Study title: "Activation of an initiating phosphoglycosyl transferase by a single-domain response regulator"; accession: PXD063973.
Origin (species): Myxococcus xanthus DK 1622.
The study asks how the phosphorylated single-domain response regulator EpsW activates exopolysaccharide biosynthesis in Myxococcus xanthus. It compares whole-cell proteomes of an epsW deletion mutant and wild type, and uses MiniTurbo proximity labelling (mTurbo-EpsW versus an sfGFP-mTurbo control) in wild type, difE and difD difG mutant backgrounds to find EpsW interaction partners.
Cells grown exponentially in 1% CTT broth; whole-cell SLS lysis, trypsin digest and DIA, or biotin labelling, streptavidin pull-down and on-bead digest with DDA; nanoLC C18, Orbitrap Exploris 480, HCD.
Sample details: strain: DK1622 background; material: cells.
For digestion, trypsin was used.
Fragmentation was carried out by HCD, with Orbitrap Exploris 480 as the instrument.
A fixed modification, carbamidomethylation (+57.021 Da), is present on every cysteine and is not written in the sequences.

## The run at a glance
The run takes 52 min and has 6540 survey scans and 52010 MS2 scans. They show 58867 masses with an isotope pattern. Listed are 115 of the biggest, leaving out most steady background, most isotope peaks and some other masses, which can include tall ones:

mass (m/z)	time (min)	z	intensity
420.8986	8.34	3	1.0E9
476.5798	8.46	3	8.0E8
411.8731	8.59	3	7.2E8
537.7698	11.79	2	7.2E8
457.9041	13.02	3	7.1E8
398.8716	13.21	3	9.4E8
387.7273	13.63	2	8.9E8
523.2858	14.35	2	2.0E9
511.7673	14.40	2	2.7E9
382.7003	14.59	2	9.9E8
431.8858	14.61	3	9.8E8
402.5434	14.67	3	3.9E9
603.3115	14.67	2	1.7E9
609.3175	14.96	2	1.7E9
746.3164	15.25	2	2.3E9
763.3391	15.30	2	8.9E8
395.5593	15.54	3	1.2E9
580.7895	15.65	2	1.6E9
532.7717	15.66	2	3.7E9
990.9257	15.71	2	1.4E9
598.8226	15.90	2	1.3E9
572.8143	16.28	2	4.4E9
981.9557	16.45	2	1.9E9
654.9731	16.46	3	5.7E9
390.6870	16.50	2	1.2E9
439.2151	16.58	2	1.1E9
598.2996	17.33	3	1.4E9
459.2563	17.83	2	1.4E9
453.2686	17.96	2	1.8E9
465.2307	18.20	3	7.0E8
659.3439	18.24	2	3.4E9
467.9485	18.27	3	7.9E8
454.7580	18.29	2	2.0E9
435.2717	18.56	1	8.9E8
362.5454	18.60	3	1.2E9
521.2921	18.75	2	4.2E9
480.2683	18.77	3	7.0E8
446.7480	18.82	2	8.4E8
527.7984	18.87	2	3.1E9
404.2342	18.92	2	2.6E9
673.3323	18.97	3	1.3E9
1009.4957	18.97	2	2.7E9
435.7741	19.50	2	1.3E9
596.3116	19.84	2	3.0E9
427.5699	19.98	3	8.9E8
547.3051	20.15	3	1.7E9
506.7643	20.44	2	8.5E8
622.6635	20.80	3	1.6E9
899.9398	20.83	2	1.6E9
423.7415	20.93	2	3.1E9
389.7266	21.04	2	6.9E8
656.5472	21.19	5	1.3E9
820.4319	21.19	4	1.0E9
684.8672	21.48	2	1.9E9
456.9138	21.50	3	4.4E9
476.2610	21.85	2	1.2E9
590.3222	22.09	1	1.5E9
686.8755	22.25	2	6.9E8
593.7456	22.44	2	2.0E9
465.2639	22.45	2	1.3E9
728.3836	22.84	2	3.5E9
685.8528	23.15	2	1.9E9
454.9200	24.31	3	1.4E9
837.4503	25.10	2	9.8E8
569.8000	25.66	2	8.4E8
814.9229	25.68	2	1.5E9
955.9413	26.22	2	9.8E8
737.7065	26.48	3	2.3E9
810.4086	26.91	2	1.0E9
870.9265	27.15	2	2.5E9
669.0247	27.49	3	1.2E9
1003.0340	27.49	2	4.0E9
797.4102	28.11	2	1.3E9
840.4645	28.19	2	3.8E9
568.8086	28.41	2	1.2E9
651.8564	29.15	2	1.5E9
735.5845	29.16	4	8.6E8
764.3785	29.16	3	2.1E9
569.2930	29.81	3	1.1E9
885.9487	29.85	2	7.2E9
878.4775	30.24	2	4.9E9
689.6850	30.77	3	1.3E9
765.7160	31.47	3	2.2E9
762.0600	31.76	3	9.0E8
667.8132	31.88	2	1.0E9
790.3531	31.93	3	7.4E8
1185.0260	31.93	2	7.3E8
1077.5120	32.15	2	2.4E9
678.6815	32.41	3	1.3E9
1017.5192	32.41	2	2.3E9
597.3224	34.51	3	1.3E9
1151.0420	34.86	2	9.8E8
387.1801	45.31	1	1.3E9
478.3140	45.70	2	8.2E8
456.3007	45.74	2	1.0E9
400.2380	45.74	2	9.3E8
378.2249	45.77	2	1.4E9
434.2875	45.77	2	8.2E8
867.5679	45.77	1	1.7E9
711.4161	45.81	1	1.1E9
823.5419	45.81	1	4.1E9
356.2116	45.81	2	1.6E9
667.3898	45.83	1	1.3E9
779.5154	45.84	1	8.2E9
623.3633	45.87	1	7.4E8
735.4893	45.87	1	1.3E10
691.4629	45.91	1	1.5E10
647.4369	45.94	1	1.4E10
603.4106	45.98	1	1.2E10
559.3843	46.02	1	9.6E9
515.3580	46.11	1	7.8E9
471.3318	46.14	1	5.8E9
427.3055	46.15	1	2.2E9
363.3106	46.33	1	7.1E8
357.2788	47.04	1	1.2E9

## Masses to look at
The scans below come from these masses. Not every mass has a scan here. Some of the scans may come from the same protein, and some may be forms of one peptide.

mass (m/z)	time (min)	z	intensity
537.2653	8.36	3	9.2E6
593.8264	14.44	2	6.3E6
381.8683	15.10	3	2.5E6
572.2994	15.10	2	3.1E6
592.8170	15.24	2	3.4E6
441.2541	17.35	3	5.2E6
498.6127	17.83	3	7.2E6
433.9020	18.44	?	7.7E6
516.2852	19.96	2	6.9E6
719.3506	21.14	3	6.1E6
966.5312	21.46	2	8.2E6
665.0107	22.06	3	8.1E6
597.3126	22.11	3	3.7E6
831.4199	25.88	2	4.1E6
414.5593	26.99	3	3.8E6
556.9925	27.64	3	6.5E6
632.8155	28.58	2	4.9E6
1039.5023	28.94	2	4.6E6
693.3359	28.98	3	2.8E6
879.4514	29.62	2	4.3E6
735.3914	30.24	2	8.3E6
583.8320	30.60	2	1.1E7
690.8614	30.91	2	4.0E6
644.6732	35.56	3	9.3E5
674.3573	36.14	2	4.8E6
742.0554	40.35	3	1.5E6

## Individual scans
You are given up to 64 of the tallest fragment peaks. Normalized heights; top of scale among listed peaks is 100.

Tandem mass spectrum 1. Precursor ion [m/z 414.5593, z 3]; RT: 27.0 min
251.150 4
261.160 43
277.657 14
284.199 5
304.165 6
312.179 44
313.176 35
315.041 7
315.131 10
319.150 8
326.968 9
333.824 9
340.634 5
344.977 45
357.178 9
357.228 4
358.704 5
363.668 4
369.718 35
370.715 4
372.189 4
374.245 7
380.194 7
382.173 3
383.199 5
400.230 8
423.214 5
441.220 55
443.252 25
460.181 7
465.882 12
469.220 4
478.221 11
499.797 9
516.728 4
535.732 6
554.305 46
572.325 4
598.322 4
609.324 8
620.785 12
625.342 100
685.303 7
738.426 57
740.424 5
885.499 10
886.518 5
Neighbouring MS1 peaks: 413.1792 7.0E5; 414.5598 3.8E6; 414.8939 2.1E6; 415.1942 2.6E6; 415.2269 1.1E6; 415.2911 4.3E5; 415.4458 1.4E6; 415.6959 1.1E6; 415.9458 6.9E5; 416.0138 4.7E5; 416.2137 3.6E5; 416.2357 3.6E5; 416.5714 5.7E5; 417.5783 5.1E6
Annotation: y5 625.342 | y6 738.426 | y3 441.220 | y4 554.305 | y2 312.179 | internal LF 261.160 | y6^2 369.718 | y5^2 313.176 | y7^2 443.252 | y4^2 277.657 | y7 885.499 | y8^2 499.797 | b3 357.178 | internal LEH 380.194 | internal LFL 374.245 | y3-18 423.214
First choice: DQLFLALEHR (firm)

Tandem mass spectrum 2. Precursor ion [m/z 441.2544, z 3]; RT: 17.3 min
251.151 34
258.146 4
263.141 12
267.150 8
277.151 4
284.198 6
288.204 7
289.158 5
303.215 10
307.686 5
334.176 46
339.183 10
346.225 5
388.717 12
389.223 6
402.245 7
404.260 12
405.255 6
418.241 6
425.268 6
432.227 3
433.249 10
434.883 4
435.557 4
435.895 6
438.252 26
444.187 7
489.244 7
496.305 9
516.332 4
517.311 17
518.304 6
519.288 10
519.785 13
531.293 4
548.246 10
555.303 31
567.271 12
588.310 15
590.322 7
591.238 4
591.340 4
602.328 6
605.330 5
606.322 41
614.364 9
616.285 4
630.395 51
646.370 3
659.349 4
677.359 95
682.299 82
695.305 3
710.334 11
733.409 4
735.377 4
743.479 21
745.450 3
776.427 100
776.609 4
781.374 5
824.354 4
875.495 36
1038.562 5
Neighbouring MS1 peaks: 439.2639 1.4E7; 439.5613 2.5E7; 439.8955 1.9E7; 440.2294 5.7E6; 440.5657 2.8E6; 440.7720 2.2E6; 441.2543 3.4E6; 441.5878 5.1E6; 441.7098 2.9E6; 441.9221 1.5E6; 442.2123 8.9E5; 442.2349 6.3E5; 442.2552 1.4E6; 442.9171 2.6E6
Annotation: y7 776.427 | y6 677.359 | internal VAY 334.176 | y5 606.322 | y8 875.495 | y10^2 555.303 | y8^2 438.252 | y5-18 588.310 | y9^2 519.785 | y7^2 388.717 | internal YV 263.141 | y3 404.260 | y6^2 339.183 | y4 519.288 | y2 303.215 | internal VAYV 433.249 | b3 284.198 | y9 1038.562 | internal VAS 258.146 | y6-18 659.349
First choice: LVAYVVASDTKR (firm)
Another precursor seems to contribute: RGDDFEAELNR, charge 3, m/z 441.21; its peaks: y3 402.245 | b4 444.187 | y4 531.293 | y5 602.328

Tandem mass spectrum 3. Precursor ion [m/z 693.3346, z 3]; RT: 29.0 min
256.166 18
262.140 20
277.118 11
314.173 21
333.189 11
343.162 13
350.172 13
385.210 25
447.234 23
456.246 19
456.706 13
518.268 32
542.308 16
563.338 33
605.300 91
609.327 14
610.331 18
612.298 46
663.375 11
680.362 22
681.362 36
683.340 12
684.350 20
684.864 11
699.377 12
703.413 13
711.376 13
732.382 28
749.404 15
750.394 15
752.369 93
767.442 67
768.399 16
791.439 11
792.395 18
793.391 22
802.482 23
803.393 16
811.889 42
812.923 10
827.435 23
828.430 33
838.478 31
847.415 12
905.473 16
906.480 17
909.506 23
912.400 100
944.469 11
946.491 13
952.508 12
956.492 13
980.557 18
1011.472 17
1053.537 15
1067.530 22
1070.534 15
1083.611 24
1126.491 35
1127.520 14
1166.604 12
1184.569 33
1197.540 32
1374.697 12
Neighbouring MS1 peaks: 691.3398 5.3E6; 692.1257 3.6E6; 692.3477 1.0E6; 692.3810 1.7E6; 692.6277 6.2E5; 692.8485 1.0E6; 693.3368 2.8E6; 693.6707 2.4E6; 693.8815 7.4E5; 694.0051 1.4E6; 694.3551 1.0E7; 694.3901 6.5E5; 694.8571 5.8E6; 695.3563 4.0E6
Annotation: y8 912.400 | y7 752.369 | y6 605.300 | y16^2 811.889 | b8 681.362 | y10 1126.491 | y5 518.268 | y11 1197.540 | b4 385.210 | y4 447.234 | b12 1067.530 | internal ALE 314.173 | b5 456.246 | b7 610.331 | b3 256.166 | y9 1011.472 | b9 768.399 | y8^2 456.706 | y17^2 847.415 | b11 952.508 | b13 1166.604 | y3 333.189
First choice: AALEAPGASLADVCFSANTGR (firm)

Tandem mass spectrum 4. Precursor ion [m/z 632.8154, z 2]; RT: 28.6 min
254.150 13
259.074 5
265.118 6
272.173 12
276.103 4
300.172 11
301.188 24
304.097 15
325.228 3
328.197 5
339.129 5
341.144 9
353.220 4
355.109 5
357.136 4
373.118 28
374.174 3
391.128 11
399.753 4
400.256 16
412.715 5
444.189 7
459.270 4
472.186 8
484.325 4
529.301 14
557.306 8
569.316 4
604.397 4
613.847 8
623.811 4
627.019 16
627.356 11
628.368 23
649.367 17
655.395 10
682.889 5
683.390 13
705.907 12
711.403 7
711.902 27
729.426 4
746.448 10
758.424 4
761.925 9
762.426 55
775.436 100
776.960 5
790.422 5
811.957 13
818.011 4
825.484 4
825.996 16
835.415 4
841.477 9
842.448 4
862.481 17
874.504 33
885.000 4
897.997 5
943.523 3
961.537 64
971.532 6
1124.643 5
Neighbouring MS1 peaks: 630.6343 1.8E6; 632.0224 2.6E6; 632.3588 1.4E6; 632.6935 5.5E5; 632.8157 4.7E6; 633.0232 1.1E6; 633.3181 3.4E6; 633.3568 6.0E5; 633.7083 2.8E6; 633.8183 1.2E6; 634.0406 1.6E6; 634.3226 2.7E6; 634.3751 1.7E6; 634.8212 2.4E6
Annotation: y7 775.436 | y9 961.537 | y8 874.504 | b4-18 373.118 | y3 301.188 | y6 628.368 | y4 400.256 | b3 304.097 | y5 529.301 | internal VGP 254.150 | b4 391.128 | b5-18 472.186 | a3 276.103 | prec-18^2 623.811 | y9-18 943.523
First choice: DGMSVFVEVGPK (firm)

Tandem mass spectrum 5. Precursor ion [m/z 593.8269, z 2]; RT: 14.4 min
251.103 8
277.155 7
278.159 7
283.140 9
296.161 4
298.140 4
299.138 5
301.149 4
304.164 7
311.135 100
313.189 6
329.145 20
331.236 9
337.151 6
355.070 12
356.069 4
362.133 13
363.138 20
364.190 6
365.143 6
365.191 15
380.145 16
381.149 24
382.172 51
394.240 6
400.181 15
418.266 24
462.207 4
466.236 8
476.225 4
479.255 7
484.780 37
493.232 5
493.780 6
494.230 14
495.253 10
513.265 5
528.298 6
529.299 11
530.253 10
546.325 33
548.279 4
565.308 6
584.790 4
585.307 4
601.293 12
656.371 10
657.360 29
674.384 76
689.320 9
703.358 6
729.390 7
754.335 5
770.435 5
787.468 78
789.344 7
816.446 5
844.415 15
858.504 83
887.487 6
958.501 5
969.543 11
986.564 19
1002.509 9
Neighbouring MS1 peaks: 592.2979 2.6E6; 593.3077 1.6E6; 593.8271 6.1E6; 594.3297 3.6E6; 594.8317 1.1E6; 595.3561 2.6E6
Annotation: b3-18 311.135 | y8 858.504 | y7 787.468 | y6 674.384 | b4-18 382.172 | y9-18^2 484.780 | y5 546.325 | y6-17 657.360 | y4 418.266 | b3 329.145 | y9 986.564 | b4 400.181 | y10^2 529.299 | y9-17 969.543 | y6-18 656.371 | b5-18 495.253 | y3 331.236 | y9^2 493.780 | internal QAL 313.189 | y7^2 394.240 | y7-17 770.435 | b5 513.265 | prec-17^2 585.307 | a3 301.149
First choice: EAQALQQSIAK (firm)
Another precursor seems to contribute: GKDALGQLEEK, charge 2, m/z 594.32; its peaks: y6 703.358 | y7 816.446 | y8 887.487 | y9 1002.509

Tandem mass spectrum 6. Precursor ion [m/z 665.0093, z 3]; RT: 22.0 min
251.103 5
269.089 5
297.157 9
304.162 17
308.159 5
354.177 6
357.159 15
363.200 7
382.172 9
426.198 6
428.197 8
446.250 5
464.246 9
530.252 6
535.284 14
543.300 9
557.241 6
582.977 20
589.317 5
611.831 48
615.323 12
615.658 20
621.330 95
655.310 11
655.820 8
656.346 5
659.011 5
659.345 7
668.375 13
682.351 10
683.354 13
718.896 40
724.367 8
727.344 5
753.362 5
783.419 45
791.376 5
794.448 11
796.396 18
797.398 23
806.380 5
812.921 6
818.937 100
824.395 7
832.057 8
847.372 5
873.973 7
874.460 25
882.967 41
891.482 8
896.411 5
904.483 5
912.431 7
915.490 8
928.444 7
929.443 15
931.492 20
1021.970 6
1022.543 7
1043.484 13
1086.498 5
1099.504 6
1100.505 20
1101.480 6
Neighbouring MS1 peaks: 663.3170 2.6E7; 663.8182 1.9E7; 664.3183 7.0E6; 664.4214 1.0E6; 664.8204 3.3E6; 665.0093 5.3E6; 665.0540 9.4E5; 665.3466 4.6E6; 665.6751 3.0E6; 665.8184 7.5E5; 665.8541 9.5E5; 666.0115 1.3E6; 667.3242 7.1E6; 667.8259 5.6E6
Annotation: y14^2 818.937 | y16^3 621.330 | y10^2 611.831 | y15^2 882.967 | y12^2 718.896 | y15-17^2 874.460 | y16^2 931.492 | y2 304.162 | b3 357.159 | y11^2 668.375 | internal PQA 297.157 | b4 428.197 | prec-18^3 13C 659.345 | b5 557.241 | y4 530.252 | internal PQAE 426.198 | prec-18^3 659.011 | b7-18 753.362
First choice: MPQAETLPQITPRPEER (firm)

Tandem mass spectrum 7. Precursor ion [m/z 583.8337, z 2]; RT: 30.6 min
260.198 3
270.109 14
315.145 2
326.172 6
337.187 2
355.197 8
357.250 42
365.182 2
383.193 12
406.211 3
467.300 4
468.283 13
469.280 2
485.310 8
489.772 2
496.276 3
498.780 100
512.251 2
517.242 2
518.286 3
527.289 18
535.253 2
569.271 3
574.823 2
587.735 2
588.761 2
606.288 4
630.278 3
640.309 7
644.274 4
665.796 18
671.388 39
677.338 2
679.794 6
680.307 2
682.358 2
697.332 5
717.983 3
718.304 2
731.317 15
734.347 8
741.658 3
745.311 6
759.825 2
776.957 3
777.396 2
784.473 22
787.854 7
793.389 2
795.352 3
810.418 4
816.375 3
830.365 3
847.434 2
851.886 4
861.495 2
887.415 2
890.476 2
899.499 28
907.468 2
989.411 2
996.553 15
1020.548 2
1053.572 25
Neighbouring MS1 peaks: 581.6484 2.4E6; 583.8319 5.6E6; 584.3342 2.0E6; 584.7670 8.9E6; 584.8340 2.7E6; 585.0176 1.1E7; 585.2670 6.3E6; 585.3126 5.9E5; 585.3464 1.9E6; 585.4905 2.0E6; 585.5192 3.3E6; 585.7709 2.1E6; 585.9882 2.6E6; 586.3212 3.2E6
Annotation: y8^2 498.780 | y3 357.250 | y5 671.388 | y7 899.499 | y9 1053.572 | y6 784.473 | y9^2 527.289 | y8 996.553 | internal GPD 270.109 | y4-17 468.283 | b4 383.193 | a4 355.197 | y4 485.310 | internal PDIWQ 640.309 | internal PDI 326.172 | b7 810.418 | y4-18 467.300 | y2 260.198 | b5 496.276 | y9-18^2 518.286 | b4-18 365.182 | b6 682.358 | internal PDIW 512.251 | b8 907.468 | internal WQ 315.145 | b7-17 793.389 | prec-18^2 574.823 | y8-18^2 489.772 | b9 1020.548
First choice: LGPDIWQPLK (firm)

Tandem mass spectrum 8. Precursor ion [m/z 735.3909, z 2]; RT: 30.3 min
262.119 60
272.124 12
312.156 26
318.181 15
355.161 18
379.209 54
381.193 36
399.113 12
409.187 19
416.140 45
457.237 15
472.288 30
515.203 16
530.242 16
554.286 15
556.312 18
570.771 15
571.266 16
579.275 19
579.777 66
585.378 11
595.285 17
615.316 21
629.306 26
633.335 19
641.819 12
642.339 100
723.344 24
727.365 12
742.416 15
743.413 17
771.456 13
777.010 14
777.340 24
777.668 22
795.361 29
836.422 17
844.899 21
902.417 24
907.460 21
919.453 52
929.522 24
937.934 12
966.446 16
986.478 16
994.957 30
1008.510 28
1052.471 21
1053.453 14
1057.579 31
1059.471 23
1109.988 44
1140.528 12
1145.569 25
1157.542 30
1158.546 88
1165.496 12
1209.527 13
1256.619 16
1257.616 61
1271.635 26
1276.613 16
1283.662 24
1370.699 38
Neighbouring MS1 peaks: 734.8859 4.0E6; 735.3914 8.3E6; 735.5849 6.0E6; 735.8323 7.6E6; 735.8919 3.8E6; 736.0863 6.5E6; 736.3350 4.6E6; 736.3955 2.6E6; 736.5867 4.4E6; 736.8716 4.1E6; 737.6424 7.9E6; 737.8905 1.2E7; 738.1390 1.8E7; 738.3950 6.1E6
Annotation: y12^2 642.339 | y10 1057.579 | y4 472.288 | y12 1283.662 | y8 929.522 | y12-18^2 633.335 | y6 771.456 | y5 585.378
First choice: SVPEGAGTWLPSLR (good)
Another precursor seems to contribute: GFGFIAQDDGGADVFCHHTAIQTDGFR, charge 4, m/z 735.58; its peaks: b3 262.119 | y3 379.209 | b4 409.187 | y5 595.285 | y6 723.344 | y7 836.422 | y8 907.460 | y9 1008.510 | y10 1145.569

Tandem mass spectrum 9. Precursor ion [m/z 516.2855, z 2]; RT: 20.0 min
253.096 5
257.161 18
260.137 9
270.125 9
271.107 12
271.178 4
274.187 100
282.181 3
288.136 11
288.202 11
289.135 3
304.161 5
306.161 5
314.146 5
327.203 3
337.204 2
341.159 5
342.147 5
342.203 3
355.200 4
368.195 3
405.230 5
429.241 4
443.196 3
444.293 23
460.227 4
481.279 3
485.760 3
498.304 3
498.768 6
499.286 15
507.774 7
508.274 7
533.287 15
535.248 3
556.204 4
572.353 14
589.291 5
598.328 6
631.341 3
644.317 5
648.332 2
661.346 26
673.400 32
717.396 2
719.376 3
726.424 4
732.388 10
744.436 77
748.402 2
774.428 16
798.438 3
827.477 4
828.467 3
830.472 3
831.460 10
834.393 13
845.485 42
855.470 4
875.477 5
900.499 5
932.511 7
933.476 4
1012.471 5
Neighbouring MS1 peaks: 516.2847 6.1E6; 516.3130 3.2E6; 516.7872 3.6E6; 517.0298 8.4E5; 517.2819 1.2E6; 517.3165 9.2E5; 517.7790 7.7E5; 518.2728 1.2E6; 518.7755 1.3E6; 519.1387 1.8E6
Annotation: y7 744.436 | y8 845.485 | y6 673.400 | y4 444.293 | y5 572.353 | y2 288.202 | b2 288.136 | b2-18 270.125 | a2 260.137 | prec-17^2 13C 508.274 | prec-17^2 507.774 | b3-18 341.159 | y7-18 726.424 | y2-17 271.178 | y8-18 827.477 | y6^2 337.204
First choice: WTATQGVLR (firm)

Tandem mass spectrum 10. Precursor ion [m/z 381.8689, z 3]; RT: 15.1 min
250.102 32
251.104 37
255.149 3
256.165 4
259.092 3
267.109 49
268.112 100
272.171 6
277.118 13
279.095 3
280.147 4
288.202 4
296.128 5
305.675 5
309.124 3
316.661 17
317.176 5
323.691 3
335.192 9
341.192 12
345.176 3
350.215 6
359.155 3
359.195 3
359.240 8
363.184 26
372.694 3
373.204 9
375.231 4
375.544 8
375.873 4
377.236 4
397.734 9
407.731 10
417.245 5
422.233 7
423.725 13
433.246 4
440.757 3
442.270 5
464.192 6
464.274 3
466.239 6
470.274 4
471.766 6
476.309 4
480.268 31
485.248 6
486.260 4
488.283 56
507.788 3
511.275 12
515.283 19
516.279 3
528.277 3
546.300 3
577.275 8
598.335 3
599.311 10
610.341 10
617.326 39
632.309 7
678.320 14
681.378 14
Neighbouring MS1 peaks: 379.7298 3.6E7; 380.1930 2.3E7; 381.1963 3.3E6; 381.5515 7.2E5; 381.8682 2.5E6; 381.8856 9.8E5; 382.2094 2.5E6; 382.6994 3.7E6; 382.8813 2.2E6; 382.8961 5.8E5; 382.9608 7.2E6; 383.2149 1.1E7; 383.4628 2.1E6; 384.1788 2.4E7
Annotation: a2 251.104 | y6 681.378 | y4 511.275 | y6^2 341.192 | y5 610.341 | y7^2 397.734 | b9^2 485.248 | y5^2 305.675 | y8^2 433.246 | b2 279.095
First choice: DYALAVQHAR (firm)

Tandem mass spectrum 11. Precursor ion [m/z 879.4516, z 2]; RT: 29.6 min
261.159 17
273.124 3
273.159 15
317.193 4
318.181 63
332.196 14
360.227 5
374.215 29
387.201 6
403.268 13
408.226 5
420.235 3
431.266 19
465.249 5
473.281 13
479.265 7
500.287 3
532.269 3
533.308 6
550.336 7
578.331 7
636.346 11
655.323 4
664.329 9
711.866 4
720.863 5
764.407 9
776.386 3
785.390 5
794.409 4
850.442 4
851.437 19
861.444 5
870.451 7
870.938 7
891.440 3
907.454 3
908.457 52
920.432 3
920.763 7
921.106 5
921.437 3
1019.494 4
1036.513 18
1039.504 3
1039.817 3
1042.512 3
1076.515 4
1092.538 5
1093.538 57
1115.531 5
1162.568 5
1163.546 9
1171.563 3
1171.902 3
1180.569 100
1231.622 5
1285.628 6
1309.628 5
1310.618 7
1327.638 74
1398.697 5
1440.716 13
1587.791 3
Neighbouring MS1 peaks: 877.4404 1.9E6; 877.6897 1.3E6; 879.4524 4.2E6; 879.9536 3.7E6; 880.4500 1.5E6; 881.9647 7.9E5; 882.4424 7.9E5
Annotation: y12 1180.569 | y13 1327.638 | b3 318.181 | y11 1093.538 | y9 908.457 | y4 374.215 | b4 431.266 | y8 851.437 | y10 1036.513 | internal FL 261.159 | internal AFL 332.196 | a4 403.268 | y14 1440.716 | y5 473.281 | y6 636.346 | y7 764.407 | y12-17 1163.546 | y13^2 664.329 | prec-18^2 870.451 | prec-17^2 870.938 | internal AFLF 479.265 | b5 578.331 | a5 550.336 | y13-17 1310.618 | b12 1285.628 | y12-18 1162.568 | y13-18 1309.628 | internal FLF 408.226 | y14^2 720.863 | y15-18^2 785.390 | y15^2 794.409 | y14-18^2 711.866 | b8 850.442 | y13-18^2 655.323 | y11-17 1076.515 | y3 317.193 | y10-17 1019.494 | b9 907.454 | y15 1587.791 | y9-17 891.440
First choice: VAFLFSGQGSQYVGAAR (firm)

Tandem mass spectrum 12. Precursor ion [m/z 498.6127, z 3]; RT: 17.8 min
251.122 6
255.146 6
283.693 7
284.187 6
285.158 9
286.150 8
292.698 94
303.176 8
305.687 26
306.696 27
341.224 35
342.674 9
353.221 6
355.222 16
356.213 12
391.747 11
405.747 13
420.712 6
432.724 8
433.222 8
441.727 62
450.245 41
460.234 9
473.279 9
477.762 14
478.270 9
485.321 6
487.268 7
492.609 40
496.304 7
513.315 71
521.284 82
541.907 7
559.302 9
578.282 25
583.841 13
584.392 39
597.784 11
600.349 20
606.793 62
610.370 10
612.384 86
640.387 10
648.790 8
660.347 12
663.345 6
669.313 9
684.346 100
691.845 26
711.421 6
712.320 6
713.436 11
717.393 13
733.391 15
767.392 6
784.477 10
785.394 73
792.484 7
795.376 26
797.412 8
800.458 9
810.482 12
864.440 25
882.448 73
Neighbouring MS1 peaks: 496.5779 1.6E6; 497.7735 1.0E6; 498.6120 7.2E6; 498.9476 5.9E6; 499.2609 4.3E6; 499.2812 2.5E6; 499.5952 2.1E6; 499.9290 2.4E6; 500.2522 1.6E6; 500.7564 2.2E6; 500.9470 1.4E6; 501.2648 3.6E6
Annotation: y5 684.346 | b5 612.384 | y4 521.284 | y6 785.394 | y7 882.448 | b4 513.315 | y7^2 441.727 | y3 450.245 | prec-18^3 492.609 | a5 584.392 | b5^2 306.696 | y7-18 864.440 | b6^2 355.222 | b7^2 405.747 | b7 810.482 | y5^2 342.674 | b8-18^2 478.270 | y2 303.176 | y2-17 286.150 | y3-17 433.222 | y7-18^2 432.724 | a4 485.321 | y6-18 767.392
First choice: RKVEVPTYAFQR (firm)
Another precursor seems to contribute: IGIGPSSSHTVGPMR, charge 3, m/z 499.26; its peaks: y4 460.234 | y5 559.302 | y6 660.347 | y7 797.412

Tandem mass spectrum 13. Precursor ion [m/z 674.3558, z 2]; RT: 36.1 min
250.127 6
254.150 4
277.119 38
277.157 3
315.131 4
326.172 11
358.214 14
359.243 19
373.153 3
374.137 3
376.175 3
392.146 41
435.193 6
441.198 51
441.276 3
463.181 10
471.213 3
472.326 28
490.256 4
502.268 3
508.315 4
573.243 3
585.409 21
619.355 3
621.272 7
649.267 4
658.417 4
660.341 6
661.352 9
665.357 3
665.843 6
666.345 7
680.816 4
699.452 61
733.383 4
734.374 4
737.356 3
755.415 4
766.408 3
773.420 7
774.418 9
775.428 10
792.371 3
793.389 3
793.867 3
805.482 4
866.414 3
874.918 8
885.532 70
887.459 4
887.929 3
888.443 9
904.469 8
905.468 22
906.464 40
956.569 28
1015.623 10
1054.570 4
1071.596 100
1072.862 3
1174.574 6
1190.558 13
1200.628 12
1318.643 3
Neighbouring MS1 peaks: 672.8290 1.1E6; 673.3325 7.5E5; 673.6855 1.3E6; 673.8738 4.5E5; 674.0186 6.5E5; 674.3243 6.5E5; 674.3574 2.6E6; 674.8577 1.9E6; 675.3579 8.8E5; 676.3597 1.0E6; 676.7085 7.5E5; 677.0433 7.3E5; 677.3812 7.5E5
Annotation: y9 1071.596 | y7 885.532 | y6 699.452 | b3 392.146 | b2 277.119 | y4 472.326 | y8 956.569 | y5 585.409 | y3 359.243 | y10 1200.628 | b4 463.181 | a5 621.272 | prec-17^2 13C 666.345 | prec-17^2 665.843 | y9-17 1054.570 | b5 649.267 | internal DAW 373.153 | b3-18 374.137 | prec-18^2 665.357
First choice: FEDAWNLLIAR (firm)

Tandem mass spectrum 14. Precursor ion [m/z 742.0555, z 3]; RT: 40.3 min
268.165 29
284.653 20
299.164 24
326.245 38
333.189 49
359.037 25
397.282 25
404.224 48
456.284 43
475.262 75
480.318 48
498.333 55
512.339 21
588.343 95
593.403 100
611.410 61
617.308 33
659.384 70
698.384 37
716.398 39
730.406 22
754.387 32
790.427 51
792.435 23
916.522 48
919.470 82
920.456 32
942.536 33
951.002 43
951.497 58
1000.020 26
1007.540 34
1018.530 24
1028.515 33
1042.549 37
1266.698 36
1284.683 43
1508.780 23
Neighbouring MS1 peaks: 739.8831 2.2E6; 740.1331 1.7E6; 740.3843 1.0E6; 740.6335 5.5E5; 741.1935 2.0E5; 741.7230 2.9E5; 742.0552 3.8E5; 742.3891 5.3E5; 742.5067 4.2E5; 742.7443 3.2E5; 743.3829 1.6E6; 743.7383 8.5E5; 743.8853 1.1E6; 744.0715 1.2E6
Annotation: y6 588.343 | y9 919.470 | y5 475.262 | y7 659.384 | y19-18^2 951.497 | y8 790.427 | y3 333.189 | y4 404.224 | b7 716.398 | b7-18 698.384 | b11 1042.549 | y15^2 754.387 | y10 1018.530
First choice: VFGTPTLPATGYVEMALAAGTR via the M+1 peak (good)

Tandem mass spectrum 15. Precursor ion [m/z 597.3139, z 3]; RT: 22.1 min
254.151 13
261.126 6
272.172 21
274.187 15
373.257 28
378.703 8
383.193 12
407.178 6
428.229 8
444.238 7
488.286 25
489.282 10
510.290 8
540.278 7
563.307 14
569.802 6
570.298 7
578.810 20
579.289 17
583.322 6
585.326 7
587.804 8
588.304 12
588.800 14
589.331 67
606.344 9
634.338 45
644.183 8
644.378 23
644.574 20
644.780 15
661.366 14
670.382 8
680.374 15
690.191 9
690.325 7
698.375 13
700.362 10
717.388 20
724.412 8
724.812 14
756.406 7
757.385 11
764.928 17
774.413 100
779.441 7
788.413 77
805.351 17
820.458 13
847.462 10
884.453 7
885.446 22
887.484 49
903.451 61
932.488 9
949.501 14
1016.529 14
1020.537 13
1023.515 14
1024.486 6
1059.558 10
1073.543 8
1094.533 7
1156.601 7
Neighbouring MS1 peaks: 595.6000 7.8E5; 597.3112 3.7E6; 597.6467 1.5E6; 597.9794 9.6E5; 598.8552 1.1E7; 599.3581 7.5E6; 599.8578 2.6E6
Annotation: y7 774.413 | b8 788.413 | y5 589.331 | y8 903.451 | b9 887.484 | b6 634.338 | y3 373.257 | y4 488.286 | y8-18 885.446 | y11^2 578.810 | y6 717.388 | y2 274.187 | b5 563.307 | b10 1016.529 | internal PGV 254.151 | internal PGVE 383.193 | y7-17 757.385 | y6-17 700.362 | y10 1059.558 | a6 606.344 | y7-18^2 378.703 | b11 1073.543 | y7-18 756.406 | b9^2 444.238 | y11 1156.601 | y11-17^2 570.298 | internal GFMA 407.178 | y11-18^2 569.802
First choice: KVGFMAPGVEGQTDVVR (firm)

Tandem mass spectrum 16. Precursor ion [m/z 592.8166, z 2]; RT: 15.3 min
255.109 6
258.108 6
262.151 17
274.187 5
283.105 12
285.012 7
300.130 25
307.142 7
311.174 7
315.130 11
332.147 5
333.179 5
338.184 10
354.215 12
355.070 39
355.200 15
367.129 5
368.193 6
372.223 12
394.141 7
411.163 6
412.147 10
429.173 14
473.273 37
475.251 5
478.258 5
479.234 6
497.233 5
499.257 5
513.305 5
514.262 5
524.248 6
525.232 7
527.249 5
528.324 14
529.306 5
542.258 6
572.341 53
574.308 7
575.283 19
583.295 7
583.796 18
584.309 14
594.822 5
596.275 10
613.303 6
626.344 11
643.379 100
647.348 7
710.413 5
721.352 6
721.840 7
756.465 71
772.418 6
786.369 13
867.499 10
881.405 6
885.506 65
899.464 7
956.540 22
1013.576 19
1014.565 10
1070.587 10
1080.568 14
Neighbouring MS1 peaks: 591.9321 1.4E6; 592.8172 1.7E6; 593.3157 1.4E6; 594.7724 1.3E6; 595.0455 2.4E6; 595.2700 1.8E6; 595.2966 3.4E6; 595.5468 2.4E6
Annotation: y6 643.379 | y7 756.465 | y8 885.506 | y5 572.341 | y4 473.273 | b4 300.130 | y9 956.540 | y10 1013.576 | y3-17 355.200 | b5 429.173 | prec-17^2 584.309 | b4-17 283.105 | y3-18 354.215 | y3 372.223 | internal GGAE 315.130 | y6-17 626.344 | b7-17 596.275 | y8-18 867.499 | b5-17 412.147 | y11 1070.587 | b6-17 525.232 | internal GAE 258.108 | b7 613.303 | b6-18 524.248 | b5-18 411.163 | b6 542.258 | a6 514.262
First choice: NGGAELAVTQPK (firm)

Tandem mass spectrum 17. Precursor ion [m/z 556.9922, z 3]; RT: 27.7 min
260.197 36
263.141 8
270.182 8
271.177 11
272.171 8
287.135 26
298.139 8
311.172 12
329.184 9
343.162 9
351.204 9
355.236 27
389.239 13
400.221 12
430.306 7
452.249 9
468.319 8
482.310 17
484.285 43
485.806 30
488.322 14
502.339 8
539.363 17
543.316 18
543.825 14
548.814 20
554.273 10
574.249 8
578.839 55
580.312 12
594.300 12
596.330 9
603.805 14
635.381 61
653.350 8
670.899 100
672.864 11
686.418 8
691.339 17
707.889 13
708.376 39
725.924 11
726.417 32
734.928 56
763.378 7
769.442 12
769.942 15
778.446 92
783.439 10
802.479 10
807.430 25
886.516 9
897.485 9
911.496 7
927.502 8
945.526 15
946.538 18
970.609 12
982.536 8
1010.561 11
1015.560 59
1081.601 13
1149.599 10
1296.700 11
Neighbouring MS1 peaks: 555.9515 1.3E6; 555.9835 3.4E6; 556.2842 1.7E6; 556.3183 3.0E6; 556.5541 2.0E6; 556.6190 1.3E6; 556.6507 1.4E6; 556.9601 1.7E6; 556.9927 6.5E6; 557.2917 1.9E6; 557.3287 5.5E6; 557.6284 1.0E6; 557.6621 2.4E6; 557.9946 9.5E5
Annotation: y13^2 670.899 | y15^2 778.446 | y12^2 635.381 | y14^2 734.928 | y11^2 578.839 | internal DRVL 484.285 | y2 260.197 | y14-17^2 726.417 | y9^2 485.806 | internal SQA 287.135 | y10^2 543.316 | y15-17^2 769.942 | y15-18^2 769.442 | b4 400.221 | b3-18 311.172 | y9 970.609 | y14-18^2 725.924 | b3 329.184 | y4 430.306
First choice: LSQALADGDRVLAVIK (firm)
Another precursor seems to contribute: GTVYVGADVVQQTFGK, charge 3, m/z 556.96; its peaks: y3 351.204 | y4 452.249 | y5 580.312 | y11 1149.599

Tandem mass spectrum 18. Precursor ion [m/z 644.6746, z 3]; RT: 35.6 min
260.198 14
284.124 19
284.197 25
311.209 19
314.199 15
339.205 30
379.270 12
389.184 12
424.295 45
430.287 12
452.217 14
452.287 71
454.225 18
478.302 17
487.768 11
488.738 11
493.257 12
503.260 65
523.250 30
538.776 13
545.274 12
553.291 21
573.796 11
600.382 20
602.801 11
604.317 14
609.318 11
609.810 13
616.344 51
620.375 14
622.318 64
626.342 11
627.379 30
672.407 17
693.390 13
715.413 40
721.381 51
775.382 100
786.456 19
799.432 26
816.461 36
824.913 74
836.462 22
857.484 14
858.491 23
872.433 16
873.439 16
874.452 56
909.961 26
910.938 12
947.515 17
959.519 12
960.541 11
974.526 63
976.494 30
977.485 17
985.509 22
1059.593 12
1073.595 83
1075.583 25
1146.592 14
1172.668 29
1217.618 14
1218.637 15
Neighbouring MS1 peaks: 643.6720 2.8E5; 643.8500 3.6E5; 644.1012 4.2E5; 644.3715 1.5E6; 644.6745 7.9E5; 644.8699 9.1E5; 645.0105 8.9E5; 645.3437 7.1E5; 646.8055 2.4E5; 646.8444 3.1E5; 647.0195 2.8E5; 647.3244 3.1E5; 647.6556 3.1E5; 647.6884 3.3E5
Annotation: y16^2 775.382 | y17^2 824.913 | y5 503.260 | y18^2 874.452 | y6 616.344 | y7 715.413 | y19^2 909.961 | b3 284.197 | y8 786.456 | y9 857.484 | b12 1146.592 | b13 1217.618
First choice: LAVVGEDAAQVAAVLGAAER plus a sodium ion in place of a proton (+21.982 Da), site not determined (tentative)

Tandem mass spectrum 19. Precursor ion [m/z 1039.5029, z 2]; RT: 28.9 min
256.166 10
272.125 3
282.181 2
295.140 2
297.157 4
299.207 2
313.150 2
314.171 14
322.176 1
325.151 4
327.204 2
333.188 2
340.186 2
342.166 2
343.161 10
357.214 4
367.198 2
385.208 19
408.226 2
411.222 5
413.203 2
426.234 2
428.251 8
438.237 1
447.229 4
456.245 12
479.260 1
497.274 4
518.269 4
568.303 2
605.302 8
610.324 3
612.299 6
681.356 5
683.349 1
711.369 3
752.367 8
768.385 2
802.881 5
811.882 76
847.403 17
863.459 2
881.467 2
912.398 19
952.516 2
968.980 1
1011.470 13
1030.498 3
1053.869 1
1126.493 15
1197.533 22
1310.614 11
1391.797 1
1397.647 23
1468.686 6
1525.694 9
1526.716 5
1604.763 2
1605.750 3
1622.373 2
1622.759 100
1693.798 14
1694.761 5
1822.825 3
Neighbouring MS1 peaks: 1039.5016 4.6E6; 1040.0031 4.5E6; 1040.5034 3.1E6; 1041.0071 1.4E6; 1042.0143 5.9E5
The same neutral mass as scan 3, in a different charge state and at about the same time. Shared peaks include scan 3's y6, y7, y8, y9, y10, y11, y16^2 and y17^2.
Annotation: y16 1622.759 | y16^2 811.882 | y13 1397.647 | y11 1197.533 | b4 385.208 | y8 912.398 | y17^2 847.403 | y10 1126.493 | internal ALE 314.171 | y17 1693.798 | y9 1011.470 | b5 456.245 | y12 1310.614 | b3 256.166 | y15 1525.694 | y7 752.367 | a5 428.251 | y6 605.302 | y14 1468.686 | b8 681.356 | internal LEAP 411.222 | y16-18^2 802.881 | y4 447.229 | internal APGA 297.157 | a4 357.214 | internal PGASLA 497.274 | y5 518.269 | y18 1822.825 | prec-18^2 1030.498 | b7 610.324 | y3 333.188 | internal PGASL 426.234 | internal PGAS 313.150 | b9 768.385 | b11 952.516 | b4-18 367.198 | b10 881.467 | y16-18 1604.763 | b10-18 863.459 | b5-18 438.237
First choice: AALEAPGASLADVCFSANTGR (firm)

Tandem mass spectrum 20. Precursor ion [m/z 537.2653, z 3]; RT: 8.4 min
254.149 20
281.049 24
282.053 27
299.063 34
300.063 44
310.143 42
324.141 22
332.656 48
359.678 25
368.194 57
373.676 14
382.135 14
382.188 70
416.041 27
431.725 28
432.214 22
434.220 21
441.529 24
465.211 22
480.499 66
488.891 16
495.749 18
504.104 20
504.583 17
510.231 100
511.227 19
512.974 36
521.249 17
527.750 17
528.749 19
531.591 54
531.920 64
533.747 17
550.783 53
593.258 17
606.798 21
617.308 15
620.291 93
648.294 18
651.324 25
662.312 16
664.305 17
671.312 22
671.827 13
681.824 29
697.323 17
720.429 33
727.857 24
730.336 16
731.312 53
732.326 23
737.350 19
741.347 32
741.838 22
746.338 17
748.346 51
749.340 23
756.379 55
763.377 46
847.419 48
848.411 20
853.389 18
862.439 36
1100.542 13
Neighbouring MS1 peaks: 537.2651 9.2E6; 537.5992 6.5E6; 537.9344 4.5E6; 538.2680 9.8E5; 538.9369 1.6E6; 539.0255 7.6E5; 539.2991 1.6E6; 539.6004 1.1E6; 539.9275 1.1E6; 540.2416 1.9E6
Annotation: b4 510.231 | y6 620.291 | b7^2 382.188 | prec-17^3 531.591 | y11^2 550.783 | y7-17 731.312 | y7 748.346 | b6^2 332.656 | y8 847.419 | b7 763.377 | b8 862.439 | y14^2 741.347 | b13^2 681.824 | b8^2 431.725 | b6-17^2 324.141 | y4 434.220 | internal PGV 254.149 | b9^2 495.749 | b7-17 746.338 | b6 664.305 | y7-18 730.336 | internal DEH 382.135 | b7-17^2 373.676 | y11 1100.542
First choice: KDEHPGVVQGEADTK (firm)

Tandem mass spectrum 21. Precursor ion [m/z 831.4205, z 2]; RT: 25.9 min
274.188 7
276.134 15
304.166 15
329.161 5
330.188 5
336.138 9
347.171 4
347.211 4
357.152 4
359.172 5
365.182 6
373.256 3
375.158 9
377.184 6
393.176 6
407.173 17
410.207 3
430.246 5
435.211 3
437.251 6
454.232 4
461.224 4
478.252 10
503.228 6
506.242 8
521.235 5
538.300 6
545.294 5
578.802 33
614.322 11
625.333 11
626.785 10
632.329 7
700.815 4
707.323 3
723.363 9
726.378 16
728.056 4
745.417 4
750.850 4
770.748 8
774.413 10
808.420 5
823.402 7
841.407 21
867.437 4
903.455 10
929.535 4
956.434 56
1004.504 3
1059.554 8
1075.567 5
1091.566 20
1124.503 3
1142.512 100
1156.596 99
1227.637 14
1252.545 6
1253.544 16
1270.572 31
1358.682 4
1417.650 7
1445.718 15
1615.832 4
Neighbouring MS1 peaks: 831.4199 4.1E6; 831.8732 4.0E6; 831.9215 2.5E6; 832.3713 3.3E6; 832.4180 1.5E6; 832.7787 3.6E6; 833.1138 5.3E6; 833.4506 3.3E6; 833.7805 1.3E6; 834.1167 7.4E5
Against scan 15, the neutral mass is about 128.09 Da lighter. The peaks in common include scan 15's y2, y3, y7, y8, y10, y11 and y11^2. Shifted by that mass: scan 15's b5 to 435.211 (b4 here), b6 to 506.242 (b5 here).
Annotation: y11 1156.596 | y11^2 578.802 | internal GFMA 407.173 | b3 304.166 | y12 1227.637 | y12^2 614.322 | y8 903.455 | a5 478.252 | y7 774.413 | internal GFM 336.138 | y10 1059.554 | b5 506.242 | y2 274.188 | y13 1358.682 | y3 373.256 | b4 435.211
First choice: VGFMAPGVEGQTDVVR (firm)
Another precursor seems to contribute: GSTFQWDDTSTYVR, charge 2, m/z 831.87; its peaks: b4 393.176 | y3 437.251 | b5 521.235 | y4 538.300 | y5 625.333 | y6 726.378 | y7 841.407 | y8 956.434 | y9 1142.512 | y10 1270.572 | y11 1417.650

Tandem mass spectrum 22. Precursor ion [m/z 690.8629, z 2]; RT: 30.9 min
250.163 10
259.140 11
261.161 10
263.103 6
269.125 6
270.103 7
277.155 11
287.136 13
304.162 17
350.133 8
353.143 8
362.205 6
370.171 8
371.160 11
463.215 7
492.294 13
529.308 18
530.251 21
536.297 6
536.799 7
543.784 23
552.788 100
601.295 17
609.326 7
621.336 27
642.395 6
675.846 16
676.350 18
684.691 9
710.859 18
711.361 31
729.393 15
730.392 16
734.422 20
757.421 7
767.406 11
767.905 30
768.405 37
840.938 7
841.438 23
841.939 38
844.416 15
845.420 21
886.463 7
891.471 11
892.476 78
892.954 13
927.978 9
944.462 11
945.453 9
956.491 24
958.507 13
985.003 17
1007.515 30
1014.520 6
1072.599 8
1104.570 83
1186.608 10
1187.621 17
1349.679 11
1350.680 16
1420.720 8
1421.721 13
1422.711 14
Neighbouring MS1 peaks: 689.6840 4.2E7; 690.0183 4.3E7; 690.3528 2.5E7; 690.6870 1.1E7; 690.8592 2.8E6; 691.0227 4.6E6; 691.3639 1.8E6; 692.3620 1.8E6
Annotation: y10^2 552.788 | y10 1104.570 | y9 1007.515 | y5 621.336 | y10-18^2 543.784 | y6 734.422 | y4 492.294 | b2-18 259.140 | b2 277.155 | y11^2 609.326
First choice: YLPDGTIEFLGR (firm)
Another precursor seems to contribute: VLFHGENFLQEDLPVGTR, charge 3, m/z 691.03; its peaks: y5 529.308 | y6 642.395 | y7 757.421 | y8 886.463 | b8 944.462 | y9 1014.520

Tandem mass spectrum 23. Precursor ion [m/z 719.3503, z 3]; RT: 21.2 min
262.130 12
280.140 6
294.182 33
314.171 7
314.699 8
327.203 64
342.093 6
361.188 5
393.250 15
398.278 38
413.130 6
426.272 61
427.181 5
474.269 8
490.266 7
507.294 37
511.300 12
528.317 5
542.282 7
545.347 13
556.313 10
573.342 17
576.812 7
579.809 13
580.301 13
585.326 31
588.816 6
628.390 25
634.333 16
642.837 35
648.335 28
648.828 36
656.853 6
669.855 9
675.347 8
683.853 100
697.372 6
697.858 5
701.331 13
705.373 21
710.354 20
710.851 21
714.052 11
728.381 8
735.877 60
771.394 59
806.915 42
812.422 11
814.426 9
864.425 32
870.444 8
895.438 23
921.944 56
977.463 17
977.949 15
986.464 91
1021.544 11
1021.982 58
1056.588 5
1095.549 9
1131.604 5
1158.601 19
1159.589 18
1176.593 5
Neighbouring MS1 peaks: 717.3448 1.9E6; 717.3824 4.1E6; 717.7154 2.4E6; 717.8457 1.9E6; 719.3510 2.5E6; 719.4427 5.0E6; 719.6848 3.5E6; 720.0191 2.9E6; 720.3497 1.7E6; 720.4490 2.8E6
Annotation: y17^2 986.464 | y12^2 735.877 | y13^2 771.394 | y18^2 1021.982 | y16^2 921.944 | y14^2 806.915 | y11^2 642.837 | y15^2 864.425 | y10^2 585.326 | y5 628.390 | y17-18^2 977.463 | y17-17^2 977.949 | y5^2 314.699 | y10-17^2 576.812 | b3 314.171
First choice: LAEDDAAWDQQGLDTRPVR (firm)

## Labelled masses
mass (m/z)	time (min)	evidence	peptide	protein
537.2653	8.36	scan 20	KDEHPGVVQGEADTK	Non-ribosomal peptide synthase/polyketide synthase (Q1D4E9)
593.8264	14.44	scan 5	EAQALQQSIAK	Non-ribosomal peptide synthase/polyketide synthase (Q1D4E9)
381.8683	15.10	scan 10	DYALAVQHAR	Non-ribosomal peptide synthase/polyketide synthase (Q1D4E9)
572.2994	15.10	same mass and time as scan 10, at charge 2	DYALAVQHAR	Non-ribosomal peptide synthase/polyketide synthase (Q1D4E9)
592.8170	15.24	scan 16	NGGAELAVTQPK	Non-ribosomal peptide synthase/polyketide synthase (Q1D4E9)
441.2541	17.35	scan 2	LVAYVVASDTKR	Non-ribosomal peptide synthase/polyketide synthase (Q1D4E9)
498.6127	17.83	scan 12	RKVEVPTYAFQR	Non-ribosomal peptide synthase/polyketide synthase (Q1D4E9)
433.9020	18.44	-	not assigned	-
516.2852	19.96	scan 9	WTATQGVLR	Non-ribosomal peptide synthase/polyketide synthase (Q1D4E9)
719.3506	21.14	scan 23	LAEDDAAWDQQGLDTRPVR	Non-ribosomal peptide synthase/polyketide synthase (Q1D4E9)
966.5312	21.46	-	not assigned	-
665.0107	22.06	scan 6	MPQAETLPQITPRPEER	Non-ribosomal peptide synthase/polyketide synthase (Q1D4E9)
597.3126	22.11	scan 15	KVGFMAPGVEGQTDVVR	Non-ribosomal peptide synthase/polyketide synthase (Q1D4E9)
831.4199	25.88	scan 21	VGFMAPGVEGQTDVVR	Non-ribosomal peptide synthase/polyketide synthase (Q1D4E9)
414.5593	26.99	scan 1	DQLFLALEHR	Non-ribosomal peptide synthase/polyketide synthase (Q1D4E9)
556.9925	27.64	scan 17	LSQALADGDRVLAVIK	Non-ribosomal peptide synthase/polyketide synthase (Q1D4E9)
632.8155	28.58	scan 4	DGMSVFVEVGPK	Non-ribosomal peptide synthase/polyketide synthase (Q1D4E9)
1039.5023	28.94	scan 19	AALEAPGASLADVCFSANTGR	Non-ribosomal peptide synthase/polyketide synthase (Q1D4E9)
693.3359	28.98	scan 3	AALEAPGASLADVCFSANTGR	Non-ribosomal peptide synthase/polyketide synthase (Q1D4E9)
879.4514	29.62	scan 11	VAFLFSGQGSQYVGAAR	Non-ribosomal peptide synthase/polyketide synthase (Q1D4E9)
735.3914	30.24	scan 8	SVPEGAGTWLPSLR	Non-ribosomal peptide synthase/polyketide synthase (Q1D4E9)
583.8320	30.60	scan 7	LGPDIWQPLK	Non-ribosomal peptide synthase/polyketide synthase (Q1D4E9)
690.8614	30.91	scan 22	YLPDGTIEFLGR	Non-ribosomal peptide synthase/polyketide synthase (Q1D4E9)
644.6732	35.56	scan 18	LAVVGEDAAQVAAVLGAAER and a sodium ion in place of a proton (+21.982 Da), position not fixed by the fragments (only a guess)	Non-ribosomal peptide synthase/polyketide synthase (Q1D4E9), if the peptide is right
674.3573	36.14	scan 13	FEDAWNLLIAR	Non-ribosomal peptide synthase/polyketide synthase (Q1D4E9)
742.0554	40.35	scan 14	VFGTPTLPATGYVEMALAAGTR via the M+1 peak	Non-ribosomal peptide synthase/polyketide synthase (Q1D4E9)

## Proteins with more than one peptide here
- Scans 1, 2, 3, 4, 5, 6, 7, 8, 9, 10, 11, 12, 13, 14, 15, 16, 17, 19, 20, 21, 22 and 23: 21 peptides of Non-ribosomal peptide synthase/polyketide synthase (MXAN_4299, Q1D4E9). These scans cover residues 57-73, 116-126, 245-254, 299-308, 387-396, 501-519, 632-643, 922-933, 976-987, 1056-1066, 1395-1410, 1421-1437, 1546-1554, 1613-1633, 1660-1674, 1679-1695, 1940-1951, 1961-1974, 2009-2020 and 2079-2100 of its 2973 residues. Scan 18 may belong here too.